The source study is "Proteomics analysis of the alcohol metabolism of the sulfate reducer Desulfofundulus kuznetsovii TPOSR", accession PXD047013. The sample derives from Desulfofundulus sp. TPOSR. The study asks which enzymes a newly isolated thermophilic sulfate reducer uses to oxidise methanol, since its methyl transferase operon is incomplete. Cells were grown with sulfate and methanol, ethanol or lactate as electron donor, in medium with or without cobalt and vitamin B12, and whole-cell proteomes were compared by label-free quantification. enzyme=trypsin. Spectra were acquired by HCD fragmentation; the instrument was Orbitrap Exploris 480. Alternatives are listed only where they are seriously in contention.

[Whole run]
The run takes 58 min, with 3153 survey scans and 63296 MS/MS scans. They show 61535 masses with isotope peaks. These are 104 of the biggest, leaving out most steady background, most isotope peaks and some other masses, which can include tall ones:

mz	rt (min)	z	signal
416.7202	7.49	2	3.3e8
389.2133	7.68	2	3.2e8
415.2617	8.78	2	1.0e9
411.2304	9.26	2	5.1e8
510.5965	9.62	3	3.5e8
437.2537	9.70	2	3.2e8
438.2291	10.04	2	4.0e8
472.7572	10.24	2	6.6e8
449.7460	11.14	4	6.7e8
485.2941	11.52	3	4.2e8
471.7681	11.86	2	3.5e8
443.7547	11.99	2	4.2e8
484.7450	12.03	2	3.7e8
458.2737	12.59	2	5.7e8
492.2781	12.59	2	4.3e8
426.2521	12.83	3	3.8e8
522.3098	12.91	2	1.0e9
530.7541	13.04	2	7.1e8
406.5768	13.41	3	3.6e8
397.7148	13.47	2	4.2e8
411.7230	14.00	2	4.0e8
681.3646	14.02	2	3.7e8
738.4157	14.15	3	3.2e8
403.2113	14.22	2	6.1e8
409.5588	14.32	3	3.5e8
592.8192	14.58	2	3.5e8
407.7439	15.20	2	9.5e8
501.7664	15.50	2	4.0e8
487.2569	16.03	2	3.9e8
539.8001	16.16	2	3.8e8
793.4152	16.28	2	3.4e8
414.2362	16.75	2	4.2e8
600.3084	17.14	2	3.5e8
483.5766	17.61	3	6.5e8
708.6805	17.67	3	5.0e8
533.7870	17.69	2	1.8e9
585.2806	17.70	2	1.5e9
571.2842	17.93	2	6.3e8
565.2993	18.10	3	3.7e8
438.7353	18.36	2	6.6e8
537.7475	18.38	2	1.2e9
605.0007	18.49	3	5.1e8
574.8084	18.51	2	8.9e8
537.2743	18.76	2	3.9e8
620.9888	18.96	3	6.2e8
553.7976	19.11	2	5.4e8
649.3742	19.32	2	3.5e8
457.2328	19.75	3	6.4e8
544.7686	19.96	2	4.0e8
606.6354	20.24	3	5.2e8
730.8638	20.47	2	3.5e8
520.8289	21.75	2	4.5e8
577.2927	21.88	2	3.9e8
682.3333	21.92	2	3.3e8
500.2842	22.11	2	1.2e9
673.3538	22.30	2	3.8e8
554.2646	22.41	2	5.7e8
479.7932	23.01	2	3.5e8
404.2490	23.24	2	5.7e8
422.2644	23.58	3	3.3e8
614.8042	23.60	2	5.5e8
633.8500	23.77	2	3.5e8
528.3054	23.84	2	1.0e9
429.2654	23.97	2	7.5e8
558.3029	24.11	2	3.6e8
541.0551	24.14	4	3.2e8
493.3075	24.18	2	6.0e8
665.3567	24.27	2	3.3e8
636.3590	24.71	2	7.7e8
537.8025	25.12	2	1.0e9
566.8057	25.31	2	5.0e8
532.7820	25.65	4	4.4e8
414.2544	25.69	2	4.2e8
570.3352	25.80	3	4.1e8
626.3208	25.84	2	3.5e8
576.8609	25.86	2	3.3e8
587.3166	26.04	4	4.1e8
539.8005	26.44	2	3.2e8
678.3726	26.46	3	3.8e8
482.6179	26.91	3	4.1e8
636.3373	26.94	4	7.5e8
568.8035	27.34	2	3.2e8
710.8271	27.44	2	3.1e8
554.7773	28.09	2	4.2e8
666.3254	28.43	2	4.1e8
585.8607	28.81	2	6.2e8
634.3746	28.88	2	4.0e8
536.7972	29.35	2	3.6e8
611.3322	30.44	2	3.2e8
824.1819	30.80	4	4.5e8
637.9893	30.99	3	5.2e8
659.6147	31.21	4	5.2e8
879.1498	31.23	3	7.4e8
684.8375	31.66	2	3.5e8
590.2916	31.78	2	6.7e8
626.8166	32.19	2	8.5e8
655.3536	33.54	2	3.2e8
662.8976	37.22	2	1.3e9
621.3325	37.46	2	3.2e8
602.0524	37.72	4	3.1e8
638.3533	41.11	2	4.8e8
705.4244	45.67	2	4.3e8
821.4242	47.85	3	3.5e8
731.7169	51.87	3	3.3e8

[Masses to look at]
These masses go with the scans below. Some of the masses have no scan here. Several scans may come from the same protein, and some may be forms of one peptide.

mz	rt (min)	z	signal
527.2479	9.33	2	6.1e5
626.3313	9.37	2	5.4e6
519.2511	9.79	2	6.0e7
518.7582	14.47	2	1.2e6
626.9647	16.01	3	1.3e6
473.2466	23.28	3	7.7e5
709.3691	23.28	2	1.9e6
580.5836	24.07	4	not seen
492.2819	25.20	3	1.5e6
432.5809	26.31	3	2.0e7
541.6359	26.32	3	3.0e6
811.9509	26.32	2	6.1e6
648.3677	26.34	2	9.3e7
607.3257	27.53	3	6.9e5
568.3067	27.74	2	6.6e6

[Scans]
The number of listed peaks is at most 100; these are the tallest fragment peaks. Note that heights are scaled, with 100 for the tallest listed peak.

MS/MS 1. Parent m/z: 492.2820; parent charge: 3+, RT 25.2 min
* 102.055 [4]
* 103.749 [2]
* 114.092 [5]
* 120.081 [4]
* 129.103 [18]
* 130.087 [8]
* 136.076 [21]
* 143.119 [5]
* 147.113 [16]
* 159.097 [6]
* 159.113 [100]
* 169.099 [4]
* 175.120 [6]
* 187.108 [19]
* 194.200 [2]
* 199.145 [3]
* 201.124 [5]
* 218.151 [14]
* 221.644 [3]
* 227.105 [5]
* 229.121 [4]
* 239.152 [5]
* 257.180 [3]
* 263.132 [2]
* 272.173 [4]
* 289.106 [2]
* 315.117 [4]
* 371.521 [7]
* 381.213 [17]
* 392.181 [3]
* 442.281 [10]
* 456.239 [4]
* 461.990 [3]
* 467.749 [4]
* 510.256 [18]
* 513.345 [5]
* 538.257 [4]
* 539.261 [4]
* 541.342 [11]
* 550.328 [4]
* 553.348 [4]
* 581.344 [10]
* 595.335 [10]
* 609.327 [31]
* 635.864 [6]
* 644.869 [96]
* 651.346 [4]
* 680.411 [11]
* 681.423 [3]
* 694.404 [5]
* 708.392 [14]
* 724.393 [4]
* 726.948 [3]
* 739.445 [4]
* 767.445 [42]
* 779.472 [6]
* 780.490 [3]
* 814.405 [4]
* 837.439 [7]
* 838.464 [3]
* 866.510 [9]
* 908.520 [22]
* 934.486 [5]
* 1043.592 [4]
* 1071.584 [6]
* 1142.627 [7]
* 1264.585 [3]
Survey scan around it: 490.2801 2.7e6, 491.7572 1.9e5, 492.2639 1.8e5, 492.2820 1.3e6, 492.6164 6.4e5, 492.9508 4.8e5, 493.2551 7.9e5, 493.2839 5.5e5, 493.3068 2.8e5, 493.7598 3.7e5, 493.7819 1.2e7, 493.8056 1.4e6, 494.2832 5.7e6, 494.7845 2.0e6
Top candidate: SVVRVPEVVEYAK [very strong, 99%]
Marked peaks: 159.113 a2, 644.869 y11++, 767.445 b7, 609.327 y5, 136.076 Y immonium, 187.108 b2, 510.256 y4, 129.103 y1-H2O, 381.213 y3, 147.113 y1, 218.151 y2, 708.392 y6, 541.342 b5, 442.281 b4, 595.335 y10++, 866.510 b8, 130.087 y1-NH3, 837.439 y7, 635.864 y11-H2O++, 694.404 y12++, 934.486 y8, 227.105 int PE, 201.124 y2-NH3, 102.055 E immonium, 739.445 a7, 229.121 int EV, 467.749 y8++, 169.099 b2-H2O, 392.181 int VEY, 199.145 int VV, 221.644 b4++

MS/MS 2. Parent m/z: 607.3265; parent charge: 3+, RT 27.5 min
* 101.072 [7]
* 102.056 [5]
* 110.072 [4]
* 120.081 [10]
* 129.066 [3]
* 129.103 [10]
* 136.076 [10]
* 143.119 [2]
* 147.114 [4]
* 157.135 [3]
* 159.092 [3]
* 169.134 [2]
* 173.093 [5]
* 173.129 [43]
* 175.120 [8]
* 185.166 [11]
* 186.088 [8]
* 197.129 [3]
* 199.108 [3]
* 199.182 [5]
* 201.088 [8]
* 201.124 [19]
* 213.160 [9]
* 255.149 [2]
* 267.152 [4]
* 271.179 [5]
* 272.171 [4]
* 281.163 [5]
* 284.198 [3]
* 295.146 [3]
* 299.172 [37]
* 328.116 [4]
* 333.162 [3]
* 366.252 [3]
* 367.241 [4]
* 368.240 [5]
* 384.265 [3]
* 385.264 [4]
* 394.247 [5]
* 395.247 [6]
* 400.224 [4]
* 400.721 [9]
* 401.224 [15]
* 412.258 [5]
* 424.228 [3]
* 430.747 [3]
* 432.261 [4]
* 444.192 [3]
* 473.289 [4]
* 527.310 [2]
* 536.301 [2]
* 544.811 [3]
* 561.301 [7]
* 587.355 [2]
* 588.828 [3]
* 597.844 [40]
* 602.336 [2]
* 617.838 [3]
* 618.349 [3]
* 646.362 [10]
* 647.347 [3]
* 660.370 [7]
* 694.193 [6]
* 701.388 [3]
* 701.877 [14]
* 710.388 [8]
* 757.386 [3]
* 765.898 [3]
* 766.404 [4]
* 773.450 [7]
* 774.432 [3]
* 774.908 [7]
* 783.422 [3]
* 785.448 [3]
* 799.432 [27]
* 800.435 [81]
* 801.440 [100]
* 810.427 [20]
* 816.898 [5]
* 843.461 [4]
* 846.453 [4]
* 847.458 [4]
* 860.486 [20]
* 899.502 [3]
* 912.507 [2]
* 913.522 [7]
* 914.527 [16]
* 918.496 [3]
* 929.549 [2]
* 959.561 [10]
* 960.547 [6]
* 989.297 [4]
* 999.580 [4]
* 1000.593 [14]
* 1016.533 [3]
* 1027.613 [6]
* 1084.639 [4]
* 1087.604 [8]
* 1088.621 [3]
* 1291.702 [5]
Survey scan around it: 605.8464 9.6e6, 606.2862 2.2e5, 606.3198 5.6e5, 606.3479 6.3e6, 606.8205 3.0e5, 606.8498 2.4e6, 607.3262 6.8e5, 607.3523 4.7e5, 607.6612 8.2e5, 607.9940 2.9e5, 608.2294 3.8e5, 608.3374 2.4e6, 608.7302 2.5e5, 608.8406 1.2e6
Top candidate: SLAEQGFQVSLVEKER [very strong, 99%]
Marked peaks: 173.129 a2, 810.427 y14++, 860.486 y7, 201.124 b2, 701.877 y12-NH3++, 120.081 F immonium, 646.362 y11++, 959.561 y8, 175.120 y1, 710.388 y12++, 1087.604 y9, 101.072 Q immonium, 561.301 y4, 773.450 y6, 774.908 y13++, 660.370 y5, 1291.702 y11, 102.056 E immonium, 432.261 y3, 843.461 y7-NH3, 766.404 y13-NH3++, 617.838 y10++, 701.388 y12-H2O++, 765.898 y13-H2O++, 430.747 y7++

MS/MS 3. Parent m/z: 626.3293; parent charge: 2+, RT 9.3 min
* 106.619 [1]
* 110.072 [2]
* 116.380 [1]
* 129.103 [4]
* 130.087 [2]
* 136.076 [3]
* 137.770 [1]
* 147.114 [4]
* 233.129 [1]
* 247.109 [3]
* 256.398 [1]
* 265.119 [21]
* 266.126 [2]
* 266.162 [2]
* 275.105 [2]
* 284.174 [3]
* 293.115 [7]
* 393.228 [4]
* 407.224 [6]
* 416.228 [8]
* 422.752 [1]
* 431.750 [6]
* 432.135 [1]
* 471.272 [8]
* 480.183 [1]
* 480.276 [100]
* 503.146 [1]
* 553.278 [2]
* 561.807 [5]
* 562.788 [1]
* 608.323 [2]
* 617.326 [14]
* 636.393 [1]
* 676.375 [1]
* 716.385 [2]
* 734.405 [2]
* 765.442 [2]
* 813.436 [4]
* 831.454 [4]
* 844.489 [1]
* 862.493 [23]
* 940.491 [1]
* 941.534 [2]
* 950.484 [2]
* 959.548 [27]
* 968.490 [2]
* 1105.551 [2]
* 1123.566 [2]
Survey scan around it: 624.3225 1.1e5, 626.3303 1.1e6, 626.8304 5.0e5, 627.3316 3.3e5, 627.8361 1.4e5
Top candidate: EYPPERPVHK [very strong, 99%]
Marked peaks: 480.276 y8++, 959.548 y8, 862.493 y7, 265.119 a2, 617.326 precursor-H2O++, 471.272 y8-H2O++, 293.115 b2, 431.750 y7++, 561.807 y9++, 129.103 y1-H2O, 147.114 y1, 284.174 y2, 136.076 Y immonium, 130.087 y1-NH3, 941.534 y8-H2O, 275.105 b2-H2O, 110.072 H immonium, 950.484 b8-H2O, 1105.551 b9, 553.278 b9++, 716.385 int PERPVH, 266.162 y2-H2O, 968.490 b8, 765.442 y6, 636.393 y5, 844.489 y7-H2O, 940.491 a8

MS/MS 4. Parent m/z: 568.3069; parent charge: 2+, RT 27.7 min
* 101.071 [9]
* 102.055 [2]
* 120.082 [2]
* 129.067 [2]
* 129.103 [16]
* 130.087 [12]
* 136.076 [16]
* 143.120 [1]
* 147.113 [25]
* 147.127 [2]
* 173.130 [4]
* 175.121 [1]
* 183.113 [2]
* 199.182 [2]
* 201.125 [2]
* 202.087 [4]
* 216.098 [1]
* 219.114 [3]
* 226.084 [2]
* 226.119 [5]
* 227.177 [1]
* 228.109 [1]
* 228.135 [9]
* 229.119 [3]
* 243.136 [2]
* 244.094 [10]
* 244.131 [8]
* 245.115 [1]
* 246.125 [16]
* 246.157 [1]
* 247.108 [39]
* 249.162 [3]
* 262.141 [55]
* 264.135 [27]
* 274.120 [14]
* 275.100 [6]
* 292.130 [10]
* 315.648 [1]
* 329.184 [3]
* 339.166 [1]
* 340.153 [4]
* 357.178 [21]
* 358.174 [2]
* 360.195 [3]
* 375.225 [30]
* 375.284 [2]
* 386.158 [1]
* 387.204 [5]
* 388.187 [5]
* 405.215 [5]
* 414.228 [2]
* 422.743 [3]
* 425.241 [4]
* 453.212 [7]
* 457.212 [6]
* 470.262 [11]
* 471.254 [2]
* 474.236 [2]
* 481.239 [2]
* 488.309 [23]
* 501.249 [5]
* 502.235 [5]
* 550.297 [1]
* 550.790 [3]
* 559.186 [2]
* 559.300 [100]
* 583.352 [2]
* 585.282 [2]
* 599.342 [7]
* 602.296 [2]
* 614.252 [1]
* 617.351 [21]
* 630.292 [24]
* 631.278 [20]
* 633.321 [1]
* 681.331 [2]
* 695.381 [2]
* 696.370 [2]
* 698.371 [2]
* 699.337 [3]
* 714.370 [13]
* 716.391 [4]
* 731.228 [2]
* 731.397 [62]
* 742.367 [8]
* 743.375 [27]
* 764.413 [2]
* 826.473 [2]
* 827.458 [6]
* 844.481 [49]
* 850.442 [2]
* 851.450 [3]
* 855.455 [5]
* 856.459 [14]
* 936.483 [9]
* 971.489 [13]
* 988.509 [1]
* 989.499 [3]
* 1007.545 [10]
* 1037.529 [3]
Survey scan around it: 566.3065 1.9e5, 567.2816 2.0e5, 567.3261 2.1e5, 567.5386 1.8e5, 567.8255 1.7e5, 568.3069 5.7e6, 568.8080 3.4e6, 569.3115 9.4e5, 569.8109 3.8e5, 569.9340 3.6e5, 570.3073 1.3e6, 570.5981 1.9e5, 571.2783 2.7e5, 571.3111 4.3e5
Top candidate: QYLNELIDK [very strong, 99%]
Marked peaks: 559.300 precursor-H2O++, 731.397 y6, 262.141 y2, 844.481 y7, 375.225 y3, 264.135 a2, 743.375 b6-H2O, 147.113 y1, 630.292 b5-H2O, 488.309 y4, 357.178 int LNE, 617.351 y5, 631.278 b5-NH3, 136.076 Y immonium, 129.103 y1-H2O, 274.120 b2-H2O, 856.459 b7-H2O, 971.489 b8-H2O, 714.370 y6-NH3, 130.087 y1-NH3, 470.262 int LNEL, 244.094 int NE, 1007.545 y8, 292.130 b2, 101.071 a1, 228.135 int LN, 244.131 y2-H2O, 599.342 y5-H2O, 827.458 y7-NH3, 275.100 b2-NH3, 388.187 b3-NH3, 501.249 b4-H2O, 502.235 b4-NH3, 387.204 b3-H2O, 405.215 b3, 422.743 y7++, 989.499 b8, 229.119 int ID, 226.084 int NE-H2O, 102.055 E immonium, 201.125 int ID-CO, 199.182 int LI-CO, 243.136 int EL, 414.228 y7-NH3++, 826.473 y7-H2O, 216.098 int NE-CO, 245.115 y2-NH3, 339.166 int LNE-H2O, 227.177 int LI

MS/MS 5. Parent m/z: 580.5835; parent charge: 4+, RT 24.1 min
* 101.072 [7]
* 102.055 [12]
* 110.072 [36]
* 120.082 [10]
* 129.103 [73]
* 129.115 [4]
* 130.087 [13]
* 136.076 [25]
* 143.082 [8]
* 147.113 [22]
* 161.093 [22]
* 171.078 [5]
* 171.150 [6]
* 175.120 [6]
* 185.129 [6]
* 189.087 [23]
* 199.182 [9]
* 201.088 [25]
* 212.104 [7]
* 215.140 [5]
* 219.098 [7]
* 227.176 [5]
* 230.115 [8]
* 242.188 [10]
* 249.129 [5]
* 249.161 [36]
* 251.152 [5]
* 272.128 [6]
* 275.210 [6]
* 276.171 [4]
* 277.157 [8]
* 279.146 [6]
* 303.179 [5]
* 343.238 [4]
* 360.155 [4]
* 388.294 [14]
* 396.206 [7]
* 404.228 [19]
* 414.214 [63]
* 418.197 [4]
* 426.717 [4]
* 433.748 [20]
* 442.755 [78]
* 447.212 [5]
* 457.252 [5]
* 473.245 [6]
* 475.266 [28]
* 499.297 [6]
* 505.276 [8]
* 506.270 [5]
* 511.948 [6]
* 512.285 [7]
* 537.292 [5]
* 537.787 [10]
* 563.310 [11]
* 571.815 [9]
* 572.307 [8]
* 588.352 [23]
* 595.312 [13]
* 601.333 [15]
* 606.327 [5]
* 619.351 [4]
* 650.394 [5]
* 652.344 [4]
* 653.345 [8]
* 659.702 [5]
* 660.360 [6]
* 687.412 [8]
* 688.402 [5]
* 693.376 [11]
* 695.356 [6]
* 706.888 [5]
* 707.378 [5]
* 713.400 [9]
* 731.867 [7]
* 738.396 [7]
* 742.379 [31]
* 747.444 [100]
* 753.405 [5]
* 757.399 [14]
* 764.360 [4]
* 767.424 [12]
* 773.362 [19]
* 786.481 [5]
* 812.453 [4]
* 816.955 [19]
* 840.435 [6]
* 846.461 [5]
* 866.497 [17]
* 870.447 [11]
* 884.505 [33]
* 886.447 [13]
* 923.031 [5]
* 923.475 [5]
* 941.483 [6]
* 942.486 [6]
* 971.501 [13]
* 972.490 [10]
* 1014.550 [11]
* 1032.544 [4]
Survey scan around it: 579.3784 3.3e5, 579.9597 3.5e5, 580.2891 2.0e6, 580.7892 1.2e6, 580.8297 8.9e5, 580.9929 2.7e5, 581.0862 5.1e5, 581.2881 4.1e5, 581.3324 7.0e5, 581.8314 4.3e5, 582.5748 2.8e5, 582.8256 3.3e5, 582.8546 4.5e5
Top candidate: IKTPEKELEISHGAVVLATGAR [strong, 90%]
Marked peaks: 747.444 y15++, 110.072 H immonium, 475.266 y5, 588.352 y6, 816.955 b15++, 404.228 y4, 866.497 b16++, 102.055 E immonium, 767.424 b14++, 693.376 y20+++, 242.188 b2, 687.412 y7, 512.285 b14+++ 13C, 511.948 b14+++, 175.120 y1, 303.179 y3, 659.702 y19+++, 923.031 b17++, 457.252 y5-H2O, 786.481 y8, 343.238 b3, 129.115 R immonium

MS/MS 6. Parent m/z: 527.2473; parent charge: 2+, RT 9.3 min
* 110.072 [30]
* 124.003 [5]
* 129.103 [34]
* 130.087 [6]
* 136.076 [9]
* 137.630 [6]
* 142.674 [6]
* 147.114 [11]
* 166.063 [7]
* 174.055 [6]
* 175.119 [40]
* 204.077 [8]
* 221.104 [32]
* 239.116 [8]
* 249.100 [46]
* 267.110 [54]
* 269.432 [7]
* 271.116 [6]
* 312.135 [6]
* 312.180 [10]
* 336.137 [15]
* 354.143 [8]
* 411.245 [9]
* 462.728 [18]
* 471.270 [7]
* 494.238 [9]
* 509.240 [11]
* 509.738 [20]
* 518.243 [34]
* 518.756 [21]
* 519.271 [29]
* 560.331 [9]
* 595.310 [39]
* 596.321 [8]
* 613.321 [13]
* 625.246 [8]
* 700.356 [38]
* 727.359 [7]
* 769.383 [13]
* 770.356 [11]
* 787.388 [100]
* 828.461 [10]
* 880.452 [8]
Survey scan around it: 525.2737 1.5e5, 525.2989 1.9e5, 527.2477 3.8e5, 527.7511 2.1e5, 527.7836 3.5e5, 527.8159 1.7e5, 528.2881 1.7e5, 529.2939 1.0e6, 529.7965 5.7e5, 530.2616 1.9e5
Top candidate: EHSSW(+15.99)VHR [strong, 90%]
Marked peaks: 787.388 y6, 267.110 b2, 249.100 b2-H2O, 175.119 y1, 595.310 y4-H2O, 700.356 y5, 518.243 precursor-H2O++, 110.072 H immonium, 462.728 y7++, 336.137 b3-H2O, 769.383 y6-H2O, 613.321 y4, 770.356 y6-NH3, 312.180 y2, 411.245 y3, 239.116 a2, 354.143 b3, 625.246 b5-H2O

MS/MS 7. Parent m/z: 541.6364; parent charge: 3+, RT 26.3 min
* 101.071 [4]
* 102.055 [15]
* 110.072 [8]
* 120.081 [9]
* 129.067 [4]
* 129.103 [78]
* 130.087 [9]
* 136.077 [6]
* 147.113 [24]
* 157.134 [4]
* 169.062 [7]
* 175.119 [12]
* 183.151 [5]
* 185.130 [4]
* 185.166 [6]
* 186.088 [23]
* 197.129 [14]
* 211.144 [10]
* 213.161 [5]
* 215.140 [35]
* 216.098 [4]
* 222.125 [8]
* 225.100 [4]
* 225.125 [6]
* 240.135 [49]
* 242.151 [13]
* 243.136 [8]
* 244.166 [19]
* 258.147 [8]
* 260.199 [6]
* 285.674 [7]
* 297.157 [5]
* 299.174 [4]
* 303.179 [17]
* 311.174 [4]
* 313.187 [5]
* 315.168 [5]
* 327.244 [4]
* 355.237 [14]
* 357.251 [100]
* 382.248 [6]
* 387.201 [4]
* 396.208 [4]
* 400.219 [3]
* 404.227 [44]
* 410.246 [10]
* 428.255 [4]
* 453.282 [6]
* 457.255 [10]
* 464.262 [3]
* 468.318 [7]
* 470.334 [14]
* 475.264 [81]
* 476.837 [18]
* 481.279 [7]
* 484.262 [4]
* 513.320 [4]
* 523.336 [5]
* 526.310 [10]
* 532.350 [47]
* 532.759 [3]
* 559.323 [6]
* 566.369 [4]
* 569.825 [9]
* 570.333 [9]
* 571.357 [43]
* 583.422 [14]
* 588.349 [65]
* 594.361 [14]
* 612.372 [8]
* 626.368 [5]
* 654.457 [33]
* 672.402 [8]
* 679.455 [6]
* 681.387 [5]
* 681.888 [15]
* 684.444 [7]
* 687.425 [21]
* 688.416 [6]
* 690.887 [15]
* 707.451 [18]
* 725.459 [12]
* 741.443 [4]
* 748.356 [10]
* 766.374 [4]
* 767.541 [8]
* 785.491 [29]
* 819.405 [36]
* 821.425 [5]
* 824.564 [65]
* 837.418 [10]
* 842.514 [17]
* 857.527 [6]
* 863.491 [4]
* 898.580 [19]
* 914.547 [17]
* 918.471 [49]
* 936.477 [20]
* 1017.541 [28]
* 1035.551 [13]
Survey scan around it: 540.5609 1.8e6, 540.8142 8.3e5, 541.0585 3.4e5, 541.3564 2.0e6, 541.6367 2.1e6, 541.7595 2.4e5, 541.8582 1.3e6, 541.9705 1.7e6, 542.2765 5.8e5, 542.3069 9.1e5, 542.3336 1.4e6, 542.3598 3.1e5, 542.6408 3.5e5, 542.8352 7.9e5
Compared with scan 5, the neutral mass is about 696.42 Da lighter. Recurring here: scan 5's y1, y3, y4, y5, y6 and y7.
Top candidate: ELEISHGAVVLATGAR [very strong, 99%]
Marked peaks: 475.264 y5, 588.349 y6, 918.471 b9-H2O, 404.227 y4, 819.405 b8-H2O, 215.140 a2, 1017.541 b10-H2O, 687.425 y7, 936.477 b9, 303.179 y3, 914.547 y10, 102.055 a1, 690.887 y14++, 681.888 y14-H2O++, 1035.551 b10, 175.119 y1, 526.310 y11++, 457.255 y5-H2O, 837.418 b8, 570.333 y6-H2O, 569.825 y12++, 243.136 b2, 110.072 H immonium, 285.674 y6-H2O++, 225.125 b2-H2O, 857.527 y9, 626.368 y13++, 387.201 y4-NH3, 766.374 b7
Probably co-isolated: EKGLALIPLK [z=2] - 147.113 y1, 258.147 b2, 260.199 y2, 315.168 b3, 357.251 y3, 428.255 b4, 470.334 y4, 583.422 y5, 612.372 b6, 654.457 y6, 725.459 b7, 767.541 y7, 824.564 y8

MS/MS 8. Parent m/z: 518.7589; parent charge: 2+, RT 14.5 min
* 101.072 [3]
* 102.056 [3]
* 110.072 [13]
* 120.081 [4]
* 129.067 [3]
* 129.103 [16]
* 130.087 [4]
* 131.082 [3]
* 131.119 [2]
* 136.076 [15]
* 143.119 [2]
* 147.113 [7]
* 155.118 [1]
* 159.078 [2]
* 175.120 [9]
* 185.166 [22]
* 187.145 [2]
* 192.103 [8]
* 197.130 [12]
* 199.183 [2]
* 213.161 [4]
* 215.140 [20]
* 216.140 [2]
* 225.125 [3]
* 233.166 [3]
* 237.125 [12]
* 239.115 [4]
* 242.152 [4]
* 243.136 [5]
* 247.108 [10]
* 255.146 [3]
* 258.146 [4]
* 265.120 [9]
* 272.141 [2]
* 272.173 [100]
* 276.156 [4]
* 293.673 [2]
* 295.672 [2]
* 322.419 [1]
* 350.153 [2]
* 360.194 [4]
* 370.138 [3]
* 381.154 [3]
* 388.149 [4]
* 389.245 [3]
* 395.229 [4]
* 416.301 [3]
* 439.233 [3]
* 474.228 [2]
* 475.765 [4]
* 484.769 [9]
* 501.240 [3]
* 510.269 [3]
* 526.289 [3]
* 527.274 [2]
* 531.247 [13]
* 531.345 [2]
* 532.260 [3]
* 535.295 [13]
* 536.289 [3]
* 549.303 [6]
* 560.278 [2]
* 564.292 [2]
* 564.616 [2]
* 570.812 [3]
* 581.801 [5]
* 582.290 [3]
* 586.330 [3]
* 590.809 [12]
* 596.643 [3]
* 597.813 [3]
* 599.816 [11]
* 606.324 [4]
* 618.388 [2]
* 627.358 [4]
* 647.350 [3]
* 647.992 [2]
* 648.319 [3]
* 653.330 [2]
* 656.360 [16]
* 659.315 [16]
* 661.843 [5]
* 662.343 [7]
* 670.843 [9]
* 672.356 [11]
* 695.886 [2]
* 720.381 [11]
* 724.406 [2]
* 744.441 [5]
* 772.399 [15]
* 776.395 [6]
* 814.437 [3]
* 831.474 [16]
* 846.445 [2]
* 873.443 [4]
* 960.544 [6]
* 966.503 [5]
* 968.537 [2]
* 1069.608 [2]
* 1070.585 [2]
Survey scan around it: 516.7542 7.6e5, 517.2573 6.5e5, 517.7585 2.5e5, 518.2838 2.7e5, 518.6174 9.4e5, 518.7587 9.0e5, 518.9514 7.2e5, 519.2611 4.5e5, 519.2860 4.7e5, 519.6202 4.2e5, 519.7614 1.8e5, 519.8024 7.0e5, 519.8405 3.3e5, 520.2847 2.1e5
Top candidate: YTLQGSDPR [very strong, 99%]
Marked peaks: 272.173 y2, 659.315 y6, 136.076 Y immonium, 772.399 y7, 531.247 y5, 237.125 a2, 247.108 b2-H2O, 175.120 y1, 265.120 b2, 388.149 int QGSD, 873.443 y8, 360.194 b3-H2O, 101.072 Q immonium, 255.146 y2-NH3, 474.228 y4

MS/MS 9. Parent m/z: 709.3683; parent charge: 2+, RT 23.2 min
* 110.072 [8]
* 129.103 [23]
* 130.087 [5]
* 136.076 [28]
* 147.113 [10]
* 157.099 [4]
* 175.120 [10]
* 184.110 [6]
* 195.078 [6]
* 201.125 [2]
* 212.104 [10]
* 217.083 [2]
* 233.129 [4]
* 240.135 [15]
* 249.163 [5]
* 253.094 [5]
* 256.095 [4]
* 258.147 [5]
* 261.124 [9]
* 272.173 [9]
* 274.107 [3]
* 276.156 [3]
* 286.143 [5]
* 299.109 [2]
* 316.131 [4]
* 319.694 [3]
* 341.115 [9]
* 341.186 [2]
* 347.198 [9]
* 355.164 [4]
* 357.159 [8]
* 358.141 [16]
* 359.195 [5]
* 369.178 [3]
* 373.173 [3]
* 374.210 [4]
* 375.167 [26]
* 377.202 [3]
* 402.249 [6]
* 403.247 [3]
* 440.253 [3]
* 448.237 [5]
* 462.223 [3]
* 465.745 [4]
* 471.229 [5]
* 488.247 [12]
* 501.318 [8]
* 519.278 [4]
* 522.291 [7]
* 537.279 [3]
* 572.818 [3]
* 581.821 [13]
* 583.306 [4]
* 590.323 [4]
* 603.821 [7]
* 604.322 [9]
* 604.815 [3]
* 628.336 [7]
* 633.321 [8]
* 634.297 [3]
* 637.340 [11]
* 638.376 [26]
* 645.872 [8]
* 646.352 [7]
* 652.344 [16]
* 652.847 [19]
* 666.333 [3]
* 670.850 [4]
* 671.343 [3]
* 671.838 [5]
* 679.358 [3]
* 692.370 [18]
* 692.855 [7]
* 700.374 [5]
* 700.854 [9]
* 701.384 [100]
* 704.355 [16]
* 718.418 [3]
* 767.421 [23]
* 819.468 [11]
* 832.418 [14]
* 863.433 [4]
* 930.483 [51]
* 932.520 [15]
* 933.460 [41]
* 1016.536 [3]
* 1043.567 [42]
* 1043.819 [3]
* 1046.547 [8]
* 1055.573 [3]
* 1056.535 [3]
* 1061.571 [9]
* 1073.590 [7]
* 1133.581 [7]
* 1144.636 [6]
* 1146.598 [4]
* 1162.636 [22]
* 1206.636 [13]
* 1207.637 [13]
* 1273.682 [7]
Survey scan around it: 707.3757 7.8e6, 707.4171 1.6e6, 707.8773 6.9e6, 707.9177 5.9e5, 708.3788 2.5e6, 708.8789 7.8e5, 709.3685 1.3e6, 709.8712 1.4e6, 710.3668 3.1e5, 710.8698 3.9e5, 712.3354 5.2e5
Top candidate: NPYLYEHVNIR [very strong, 99%]
Marked peaks: 930.483 y7, 1043.567 y8, 136.076 Y immonium, 375.167 b3, 638.376 y5, 767.421 y6, 652.847 y10++ 13C, 358.141 b3-NH3, 652.344 y10++, 1207.637 y9 13C, 1206.636 y9, 488.247 b4, 175.120 y1, 212.104 b2, 700.854 precursor-NH3++, 604.322 y9++ 13C, 110.072 H immonium, 501.318 y4, 357.159 b3-H2O, 522.291 y8++, 603.821 y9++, 184.110 a2, 402.249 y3, 195.078 b2-NH3, 471.229 b4-NH3, 374.210 int PYL, 465.745 y7++, 319.694 y5++, 634.297 b5-NH3

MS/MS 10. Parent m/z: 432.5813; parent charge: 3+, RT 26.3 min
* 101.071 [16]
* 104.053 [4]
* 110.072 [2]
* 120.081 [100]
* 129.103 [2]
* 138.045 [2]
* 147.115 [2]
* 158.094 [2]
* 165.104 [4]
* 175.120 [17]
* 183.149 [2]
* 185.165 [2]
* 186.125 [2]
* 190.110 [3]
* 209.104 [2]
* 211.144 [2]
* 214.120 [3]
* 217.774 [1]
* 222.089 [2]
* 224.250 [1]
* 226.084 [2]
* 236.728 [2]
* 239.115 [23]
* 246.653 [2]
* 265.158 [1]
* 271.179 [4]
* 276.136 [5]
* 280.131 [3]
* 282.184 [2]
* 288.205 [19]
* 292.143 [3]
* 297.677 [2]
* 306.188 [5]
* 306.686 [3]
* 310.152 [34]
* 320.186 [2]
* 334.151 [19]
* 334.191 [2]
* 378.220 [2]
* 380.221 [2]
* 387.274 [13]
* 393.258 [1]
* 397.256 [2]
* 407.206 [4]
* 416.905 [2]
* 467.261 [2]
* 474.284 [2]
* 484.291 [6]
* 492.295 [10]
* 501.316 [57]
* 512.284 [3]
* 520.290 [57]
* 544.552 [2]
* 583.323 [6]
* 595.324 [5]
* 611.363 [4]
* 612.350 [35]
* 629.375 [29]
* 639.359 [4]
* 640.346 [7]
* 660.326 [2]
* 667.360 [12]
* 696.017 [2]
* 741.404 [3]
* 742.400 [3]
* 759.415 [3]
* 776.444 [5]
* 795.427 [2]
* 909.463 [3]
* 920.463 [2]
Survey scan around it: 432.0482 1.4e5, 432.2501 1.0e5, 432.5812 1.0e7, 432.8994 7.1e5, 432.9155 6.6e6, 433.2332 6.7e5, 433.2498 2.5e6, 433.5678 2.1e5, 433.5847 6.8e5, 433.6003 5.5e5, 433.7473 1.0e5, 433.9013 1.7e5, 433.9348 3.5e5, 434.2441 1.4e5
Top candidate: THAPLFQNVLR [very strong, 99%]
Marked peaks: 120.081 F immonium, 520.290 b5, 501.316 y4, 612.350 y5-NH3, 310.152 b3, 629.375 y5, 239.115 b2, 288.205 y2, 175.120 y1, 101.071 Q immonium, 387.274 y3, 667.360 b6, 492.295 a5, 484.291 y4-NH3, 776.444 y6, 276.136 int FQ, 271.179 y2-NH3, 407.206 b4, 909.463 b8, 759.415 y6-NH3, 214.120 int NV, 292.143 b3-H2O, 183.149 int PL-CO, 282.184 int APL, 186.125 int NV-CO, 110.072 H immonium, 209.104 int HA, 158.094 y1-NH3, 211.144 int PL

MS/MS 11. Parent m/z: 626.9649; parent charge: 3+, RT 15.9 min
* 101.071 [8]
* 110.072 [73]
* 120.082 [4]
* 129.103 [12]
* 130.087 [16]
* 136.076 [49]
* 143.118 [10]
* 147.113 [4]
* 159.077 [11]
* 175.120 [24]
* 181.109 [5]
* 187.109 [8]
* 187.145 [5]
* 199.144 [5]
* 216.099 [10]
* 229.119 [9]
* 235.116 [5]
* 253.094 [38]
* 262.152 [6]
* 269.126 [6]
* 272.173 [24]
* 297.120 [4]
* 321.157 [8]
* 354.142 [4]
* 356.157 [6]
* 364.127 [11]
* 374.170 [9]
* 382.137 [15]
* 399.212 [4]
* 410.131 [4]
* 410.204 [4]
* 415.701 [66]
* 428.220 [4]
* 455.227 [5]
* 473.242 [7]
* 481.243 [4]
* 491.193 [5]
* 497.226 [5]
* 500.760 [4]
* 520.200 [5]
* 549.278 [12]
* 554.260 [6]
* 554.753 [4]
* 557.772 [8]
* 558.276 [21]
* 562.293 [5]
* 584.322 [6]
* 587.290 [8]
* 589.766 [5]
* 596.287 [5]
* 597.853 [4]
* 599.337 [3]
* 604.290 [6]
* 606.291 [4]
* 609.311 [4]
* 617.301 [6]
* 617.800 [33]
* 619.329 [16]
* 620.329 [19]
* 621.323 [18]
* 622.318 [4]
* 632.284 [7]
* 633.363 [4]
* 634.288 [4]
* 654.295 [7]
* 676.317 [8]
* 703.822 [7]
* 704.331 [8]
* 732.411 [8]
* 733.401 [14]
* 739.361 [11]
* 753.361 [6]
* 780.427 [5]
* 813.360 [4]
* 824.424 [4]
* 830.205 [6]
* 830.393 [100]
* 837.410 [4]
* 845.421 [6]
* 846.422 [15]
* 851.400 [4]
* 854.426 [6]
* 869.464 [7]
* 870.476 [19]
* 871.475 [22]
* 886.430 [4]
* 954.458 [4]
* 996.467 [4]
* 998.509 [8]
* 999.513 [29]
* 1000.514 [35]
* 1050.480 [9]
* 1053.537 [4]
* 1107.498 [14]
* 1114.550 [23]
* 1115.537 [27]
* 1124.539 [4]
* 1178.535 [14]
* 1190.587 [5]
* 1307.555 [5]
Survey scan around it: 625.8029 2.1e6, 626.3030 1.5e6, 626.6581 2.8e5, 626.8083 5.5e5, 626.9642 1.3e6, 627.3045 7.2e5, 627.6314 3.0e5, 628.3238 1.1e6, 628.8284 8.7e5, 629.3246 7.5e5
Top candidate: TGSQVVEAGGYPGNYHSR [very strong, 99%]
Marked peaks: 830.393 y7, 110.072 H immonium, 415.701 y7++, 136.076 Y immonium, 175.120 y1, 1107.498 y10, 1178.535 y11, 159.077 b2, 374.170 b4, 1050.480 y9, 101.071 Q immonium, 676.317 y5, 703.822 y13++, 654.295 y12++, 473.242 b5, 262.152 y2, 269.126 int PGN, 554.260 y10++, 356.157 b4-H2O, 753.361 y14++, 589.766 y11++, 455.227 b5-H2O, 497.226 y8++, 886.430 b10, 399.212 y3, 813.360 y7-NH3

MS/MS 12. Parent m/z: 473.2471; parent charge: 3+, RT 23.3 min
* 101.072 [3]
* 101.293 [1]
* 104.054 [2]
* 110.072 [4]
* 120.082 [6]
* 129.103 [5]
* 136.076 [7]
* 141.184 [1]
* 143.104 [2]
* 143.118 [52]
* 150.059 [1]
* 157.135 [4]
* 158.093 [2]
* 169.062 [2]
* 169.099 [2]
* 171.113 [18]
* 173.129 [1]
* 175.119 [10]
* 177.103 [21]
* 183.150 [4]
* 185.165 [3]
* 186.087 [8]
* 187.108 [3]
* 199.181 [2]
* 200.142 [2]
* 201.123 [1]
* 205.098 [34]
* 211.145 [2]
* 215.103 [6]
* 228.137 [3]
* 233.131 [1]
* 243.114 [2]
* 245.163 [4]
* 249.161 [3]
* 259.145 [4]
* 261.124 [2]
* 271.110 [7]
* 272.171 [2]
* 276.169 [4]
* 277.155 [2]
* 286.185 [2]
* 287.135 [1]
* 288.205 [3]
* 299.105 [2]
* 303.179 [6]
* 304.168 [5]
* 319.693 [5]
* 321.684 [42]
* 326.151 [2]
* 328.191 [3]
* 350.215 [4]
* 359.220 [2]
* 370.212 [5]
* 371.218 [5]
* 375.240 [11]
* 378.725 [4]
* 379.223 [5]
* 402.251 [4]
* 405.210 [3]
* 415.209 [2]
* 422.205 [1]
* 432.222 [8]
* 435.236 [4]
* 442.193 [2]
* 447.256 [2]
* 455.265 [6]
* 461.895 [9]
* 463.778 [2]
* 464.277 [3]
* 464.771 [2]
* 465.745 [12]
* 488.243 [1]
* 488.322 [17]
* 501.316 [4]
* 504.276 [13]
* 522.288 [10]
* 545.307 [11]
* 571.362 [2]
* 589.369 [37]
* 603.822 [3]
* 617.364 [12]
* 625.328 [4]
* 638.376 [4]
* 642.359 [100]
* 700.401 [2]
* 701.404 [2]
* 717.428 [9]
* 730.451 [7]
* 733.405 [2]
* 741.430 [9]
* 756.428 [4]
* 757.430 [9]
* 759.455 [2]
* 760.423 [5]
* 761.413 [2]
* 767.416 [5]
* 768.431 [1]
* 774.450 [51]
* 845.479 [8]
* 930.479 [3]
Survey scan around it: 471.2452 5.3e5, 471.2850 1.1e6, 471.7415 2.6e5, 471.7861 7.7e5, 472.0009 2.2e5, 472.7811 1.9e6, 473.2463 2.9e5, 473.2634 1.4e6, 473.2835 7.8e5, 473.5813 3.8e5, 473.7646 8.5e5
The same neutral mass as scan 9, in a different charge state and at about the same time. Recurring here: scan 9's y4, y5, y5++, y6, y7, y7++, y8++ and y9++.
Top candidate: NPYLYEHVNIR [strong, 90%]
Marked peaks: 465.745 y7++, 175.119 y1, 522.288 y8++, 136.076 Y immonium, 319.693 y5++, 767.416 y6, 402.251 y3, 501.316 y4, 638.376 y5, 110.072 H immonium, 435.236 y10+++, 930.479 y7, 288.205 y2, 603.822 y9++, 158.093 y1-NH3, 488.243 b4

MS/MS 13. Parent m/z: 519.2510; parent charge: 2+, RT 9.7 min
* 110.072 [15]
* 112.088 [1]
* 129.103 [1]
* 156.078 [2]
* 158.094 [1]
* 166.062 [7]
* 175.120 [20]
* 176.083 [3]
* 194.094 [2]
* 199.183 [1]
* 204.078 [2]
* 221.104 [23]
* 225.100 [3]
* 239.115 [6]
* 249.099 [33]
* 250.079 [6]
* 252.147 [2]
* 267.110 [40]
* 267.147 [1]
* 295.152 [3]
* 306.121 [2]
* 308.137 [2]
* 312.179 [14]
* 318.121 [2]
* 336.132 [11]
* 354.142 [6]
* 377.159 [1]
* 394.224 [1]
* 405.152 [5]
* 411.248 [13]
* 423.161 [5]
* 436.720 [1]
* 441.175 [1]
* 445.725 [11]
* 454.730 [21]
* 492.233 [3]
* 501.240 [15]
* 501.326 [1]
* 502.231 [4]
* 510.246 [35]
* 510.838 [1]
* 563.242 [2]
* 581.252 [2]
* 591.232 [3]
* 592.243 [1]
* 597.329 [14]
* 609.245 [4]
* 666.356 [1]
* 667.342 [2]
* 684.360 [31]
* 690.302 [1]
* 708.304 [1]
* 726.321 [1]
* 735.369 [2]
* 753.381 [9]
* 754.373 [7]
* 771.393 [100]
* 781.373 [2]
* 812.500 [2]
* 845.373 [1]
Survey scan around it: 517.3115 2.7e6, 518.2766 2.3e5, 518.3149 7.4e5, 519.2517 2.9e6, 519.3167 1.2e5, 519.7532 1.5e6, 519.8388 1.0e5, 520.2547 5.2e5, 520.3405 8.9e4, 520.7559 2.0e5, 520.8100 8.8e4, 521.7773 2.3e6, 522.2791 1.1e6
Compared with scan 6, the neutral mass is about 15.99 Da lighter. The peaks in common include that scan's b2, b3, y1, y2 and y3. Shifted by that mass, divided by the ion's charge: scan 6's y4 to 597.329, y5 to 684.360, y6 to 771.393, y7++ to 454.730.
Top candidate: EHSSWVHR [very strong, 99%]
Marked peaks: 771.393 y6, 267.110 b2, 510.246 precursor-H2O++, 249.099 b2-H2O, 684.360 y5, 454.730 y7++, 175.120 y1, 110.072 H immonium, 597.329 y4, 312.179 y2, 411.248 y3, 336.132 b3-H2O, 445.725 y7-H2O++, 753.381 y6-H2O, 754.373 y6-NH3, 239.115 a2, 354.142 b3, 423.161 b4-H2O, 609.245 b5-H2O, 225.100 int HS, 295.152 y2-NH3, 666.356 y5-H2O, 158.094 y1-NH3, 112.088 R-NH3 immonium, 394.224 y3-NH3, 726.321 b6, 845.373 b7-H2O, 441.175 b4

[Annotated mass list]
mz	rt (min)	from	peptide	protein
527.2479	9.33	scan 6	EHSSW(+15.99)VHR	NADPH-dependent glutamate synthase beta chain (A0A1M6CWT1)
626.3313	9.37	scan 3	EYPPERPVHK	NADPH-dependent glutamate synthase beta chain (A0A1M6CWT1)
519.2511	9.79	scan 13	EHSSWVHR	NADPH-dependent glutamate synthase beta chain (A0A1M6CWT1)
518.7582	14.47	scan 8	YTLQGSDPR	NADPH-dependent glutamate synthase beta chain (A0A1M6CWT1)
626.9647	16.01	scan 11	TGSQVVEAGGYPGNYHSR	NADPH-dependent glutamate synthase beta chain (A0A1M6CWT1)
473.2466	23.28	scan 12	NPYLYEHVNIR	NADPH-dependent glutamate synthase beta chain (A0A1M6CWT1)
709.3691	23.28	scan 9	NPYLYEHVNIR	NADPH-dependent glutamate synthase beta chain (A0A1M6CWT1)
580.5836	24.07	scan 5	IKTPEKELEISHGAVVLATGAR	NADPH-dependent glutamate synthase beta chain (A0A1M6CWT1)
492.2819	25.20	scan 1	SVVRVPEVVEYAK	NADPH-dependent glutamate synthase beta chain (A0A1M6CWT1)
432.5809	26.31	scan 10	THAPLFQNVLR	NADPH-dependent glutamate synthase beta chain (A0A1M6CWT1)
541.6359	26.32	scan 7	ELEISHGAVVLATGAR	NADPH-dependent glutamate synthase beta chain (A0A1M6CWT1)
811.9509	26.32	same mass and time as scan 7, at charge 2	ELEISHGAVVLATGAR	NADPH-dependent glutamate synthase beta chain (A0A1M6CWT1)
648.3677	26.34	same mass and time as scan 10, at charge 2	THAPLFQNVLR	NADPH-dependent glutamate synthase beta chain (A0A1M6CWT1)
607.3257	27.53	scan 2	SLAEQGFQVSLVEKER	NADPH-dependent glutamate synthase beta chain (A0A1M6CWT1)
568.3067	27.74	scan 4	QYLNELIDK	NADPH-dependent glutamate synthase beta chain (A0A1M6CWT1)

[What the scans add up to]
- Scans 1, 2, 3, 4, 5, 6, 7, 8, 9, 10, 11, 12 and 13: 11 peptides of NADPH-dependent glutamate synthase beta chain (SAMN02745219_00786, A0A1M6CWT1, Desulfofundulus thermosubterraneus). These scans cover residues 910-919, 937-949, 993-1003, 1008-1026, 1079-1094, 1105-1122 and 1133-1172 of its 1176 residues.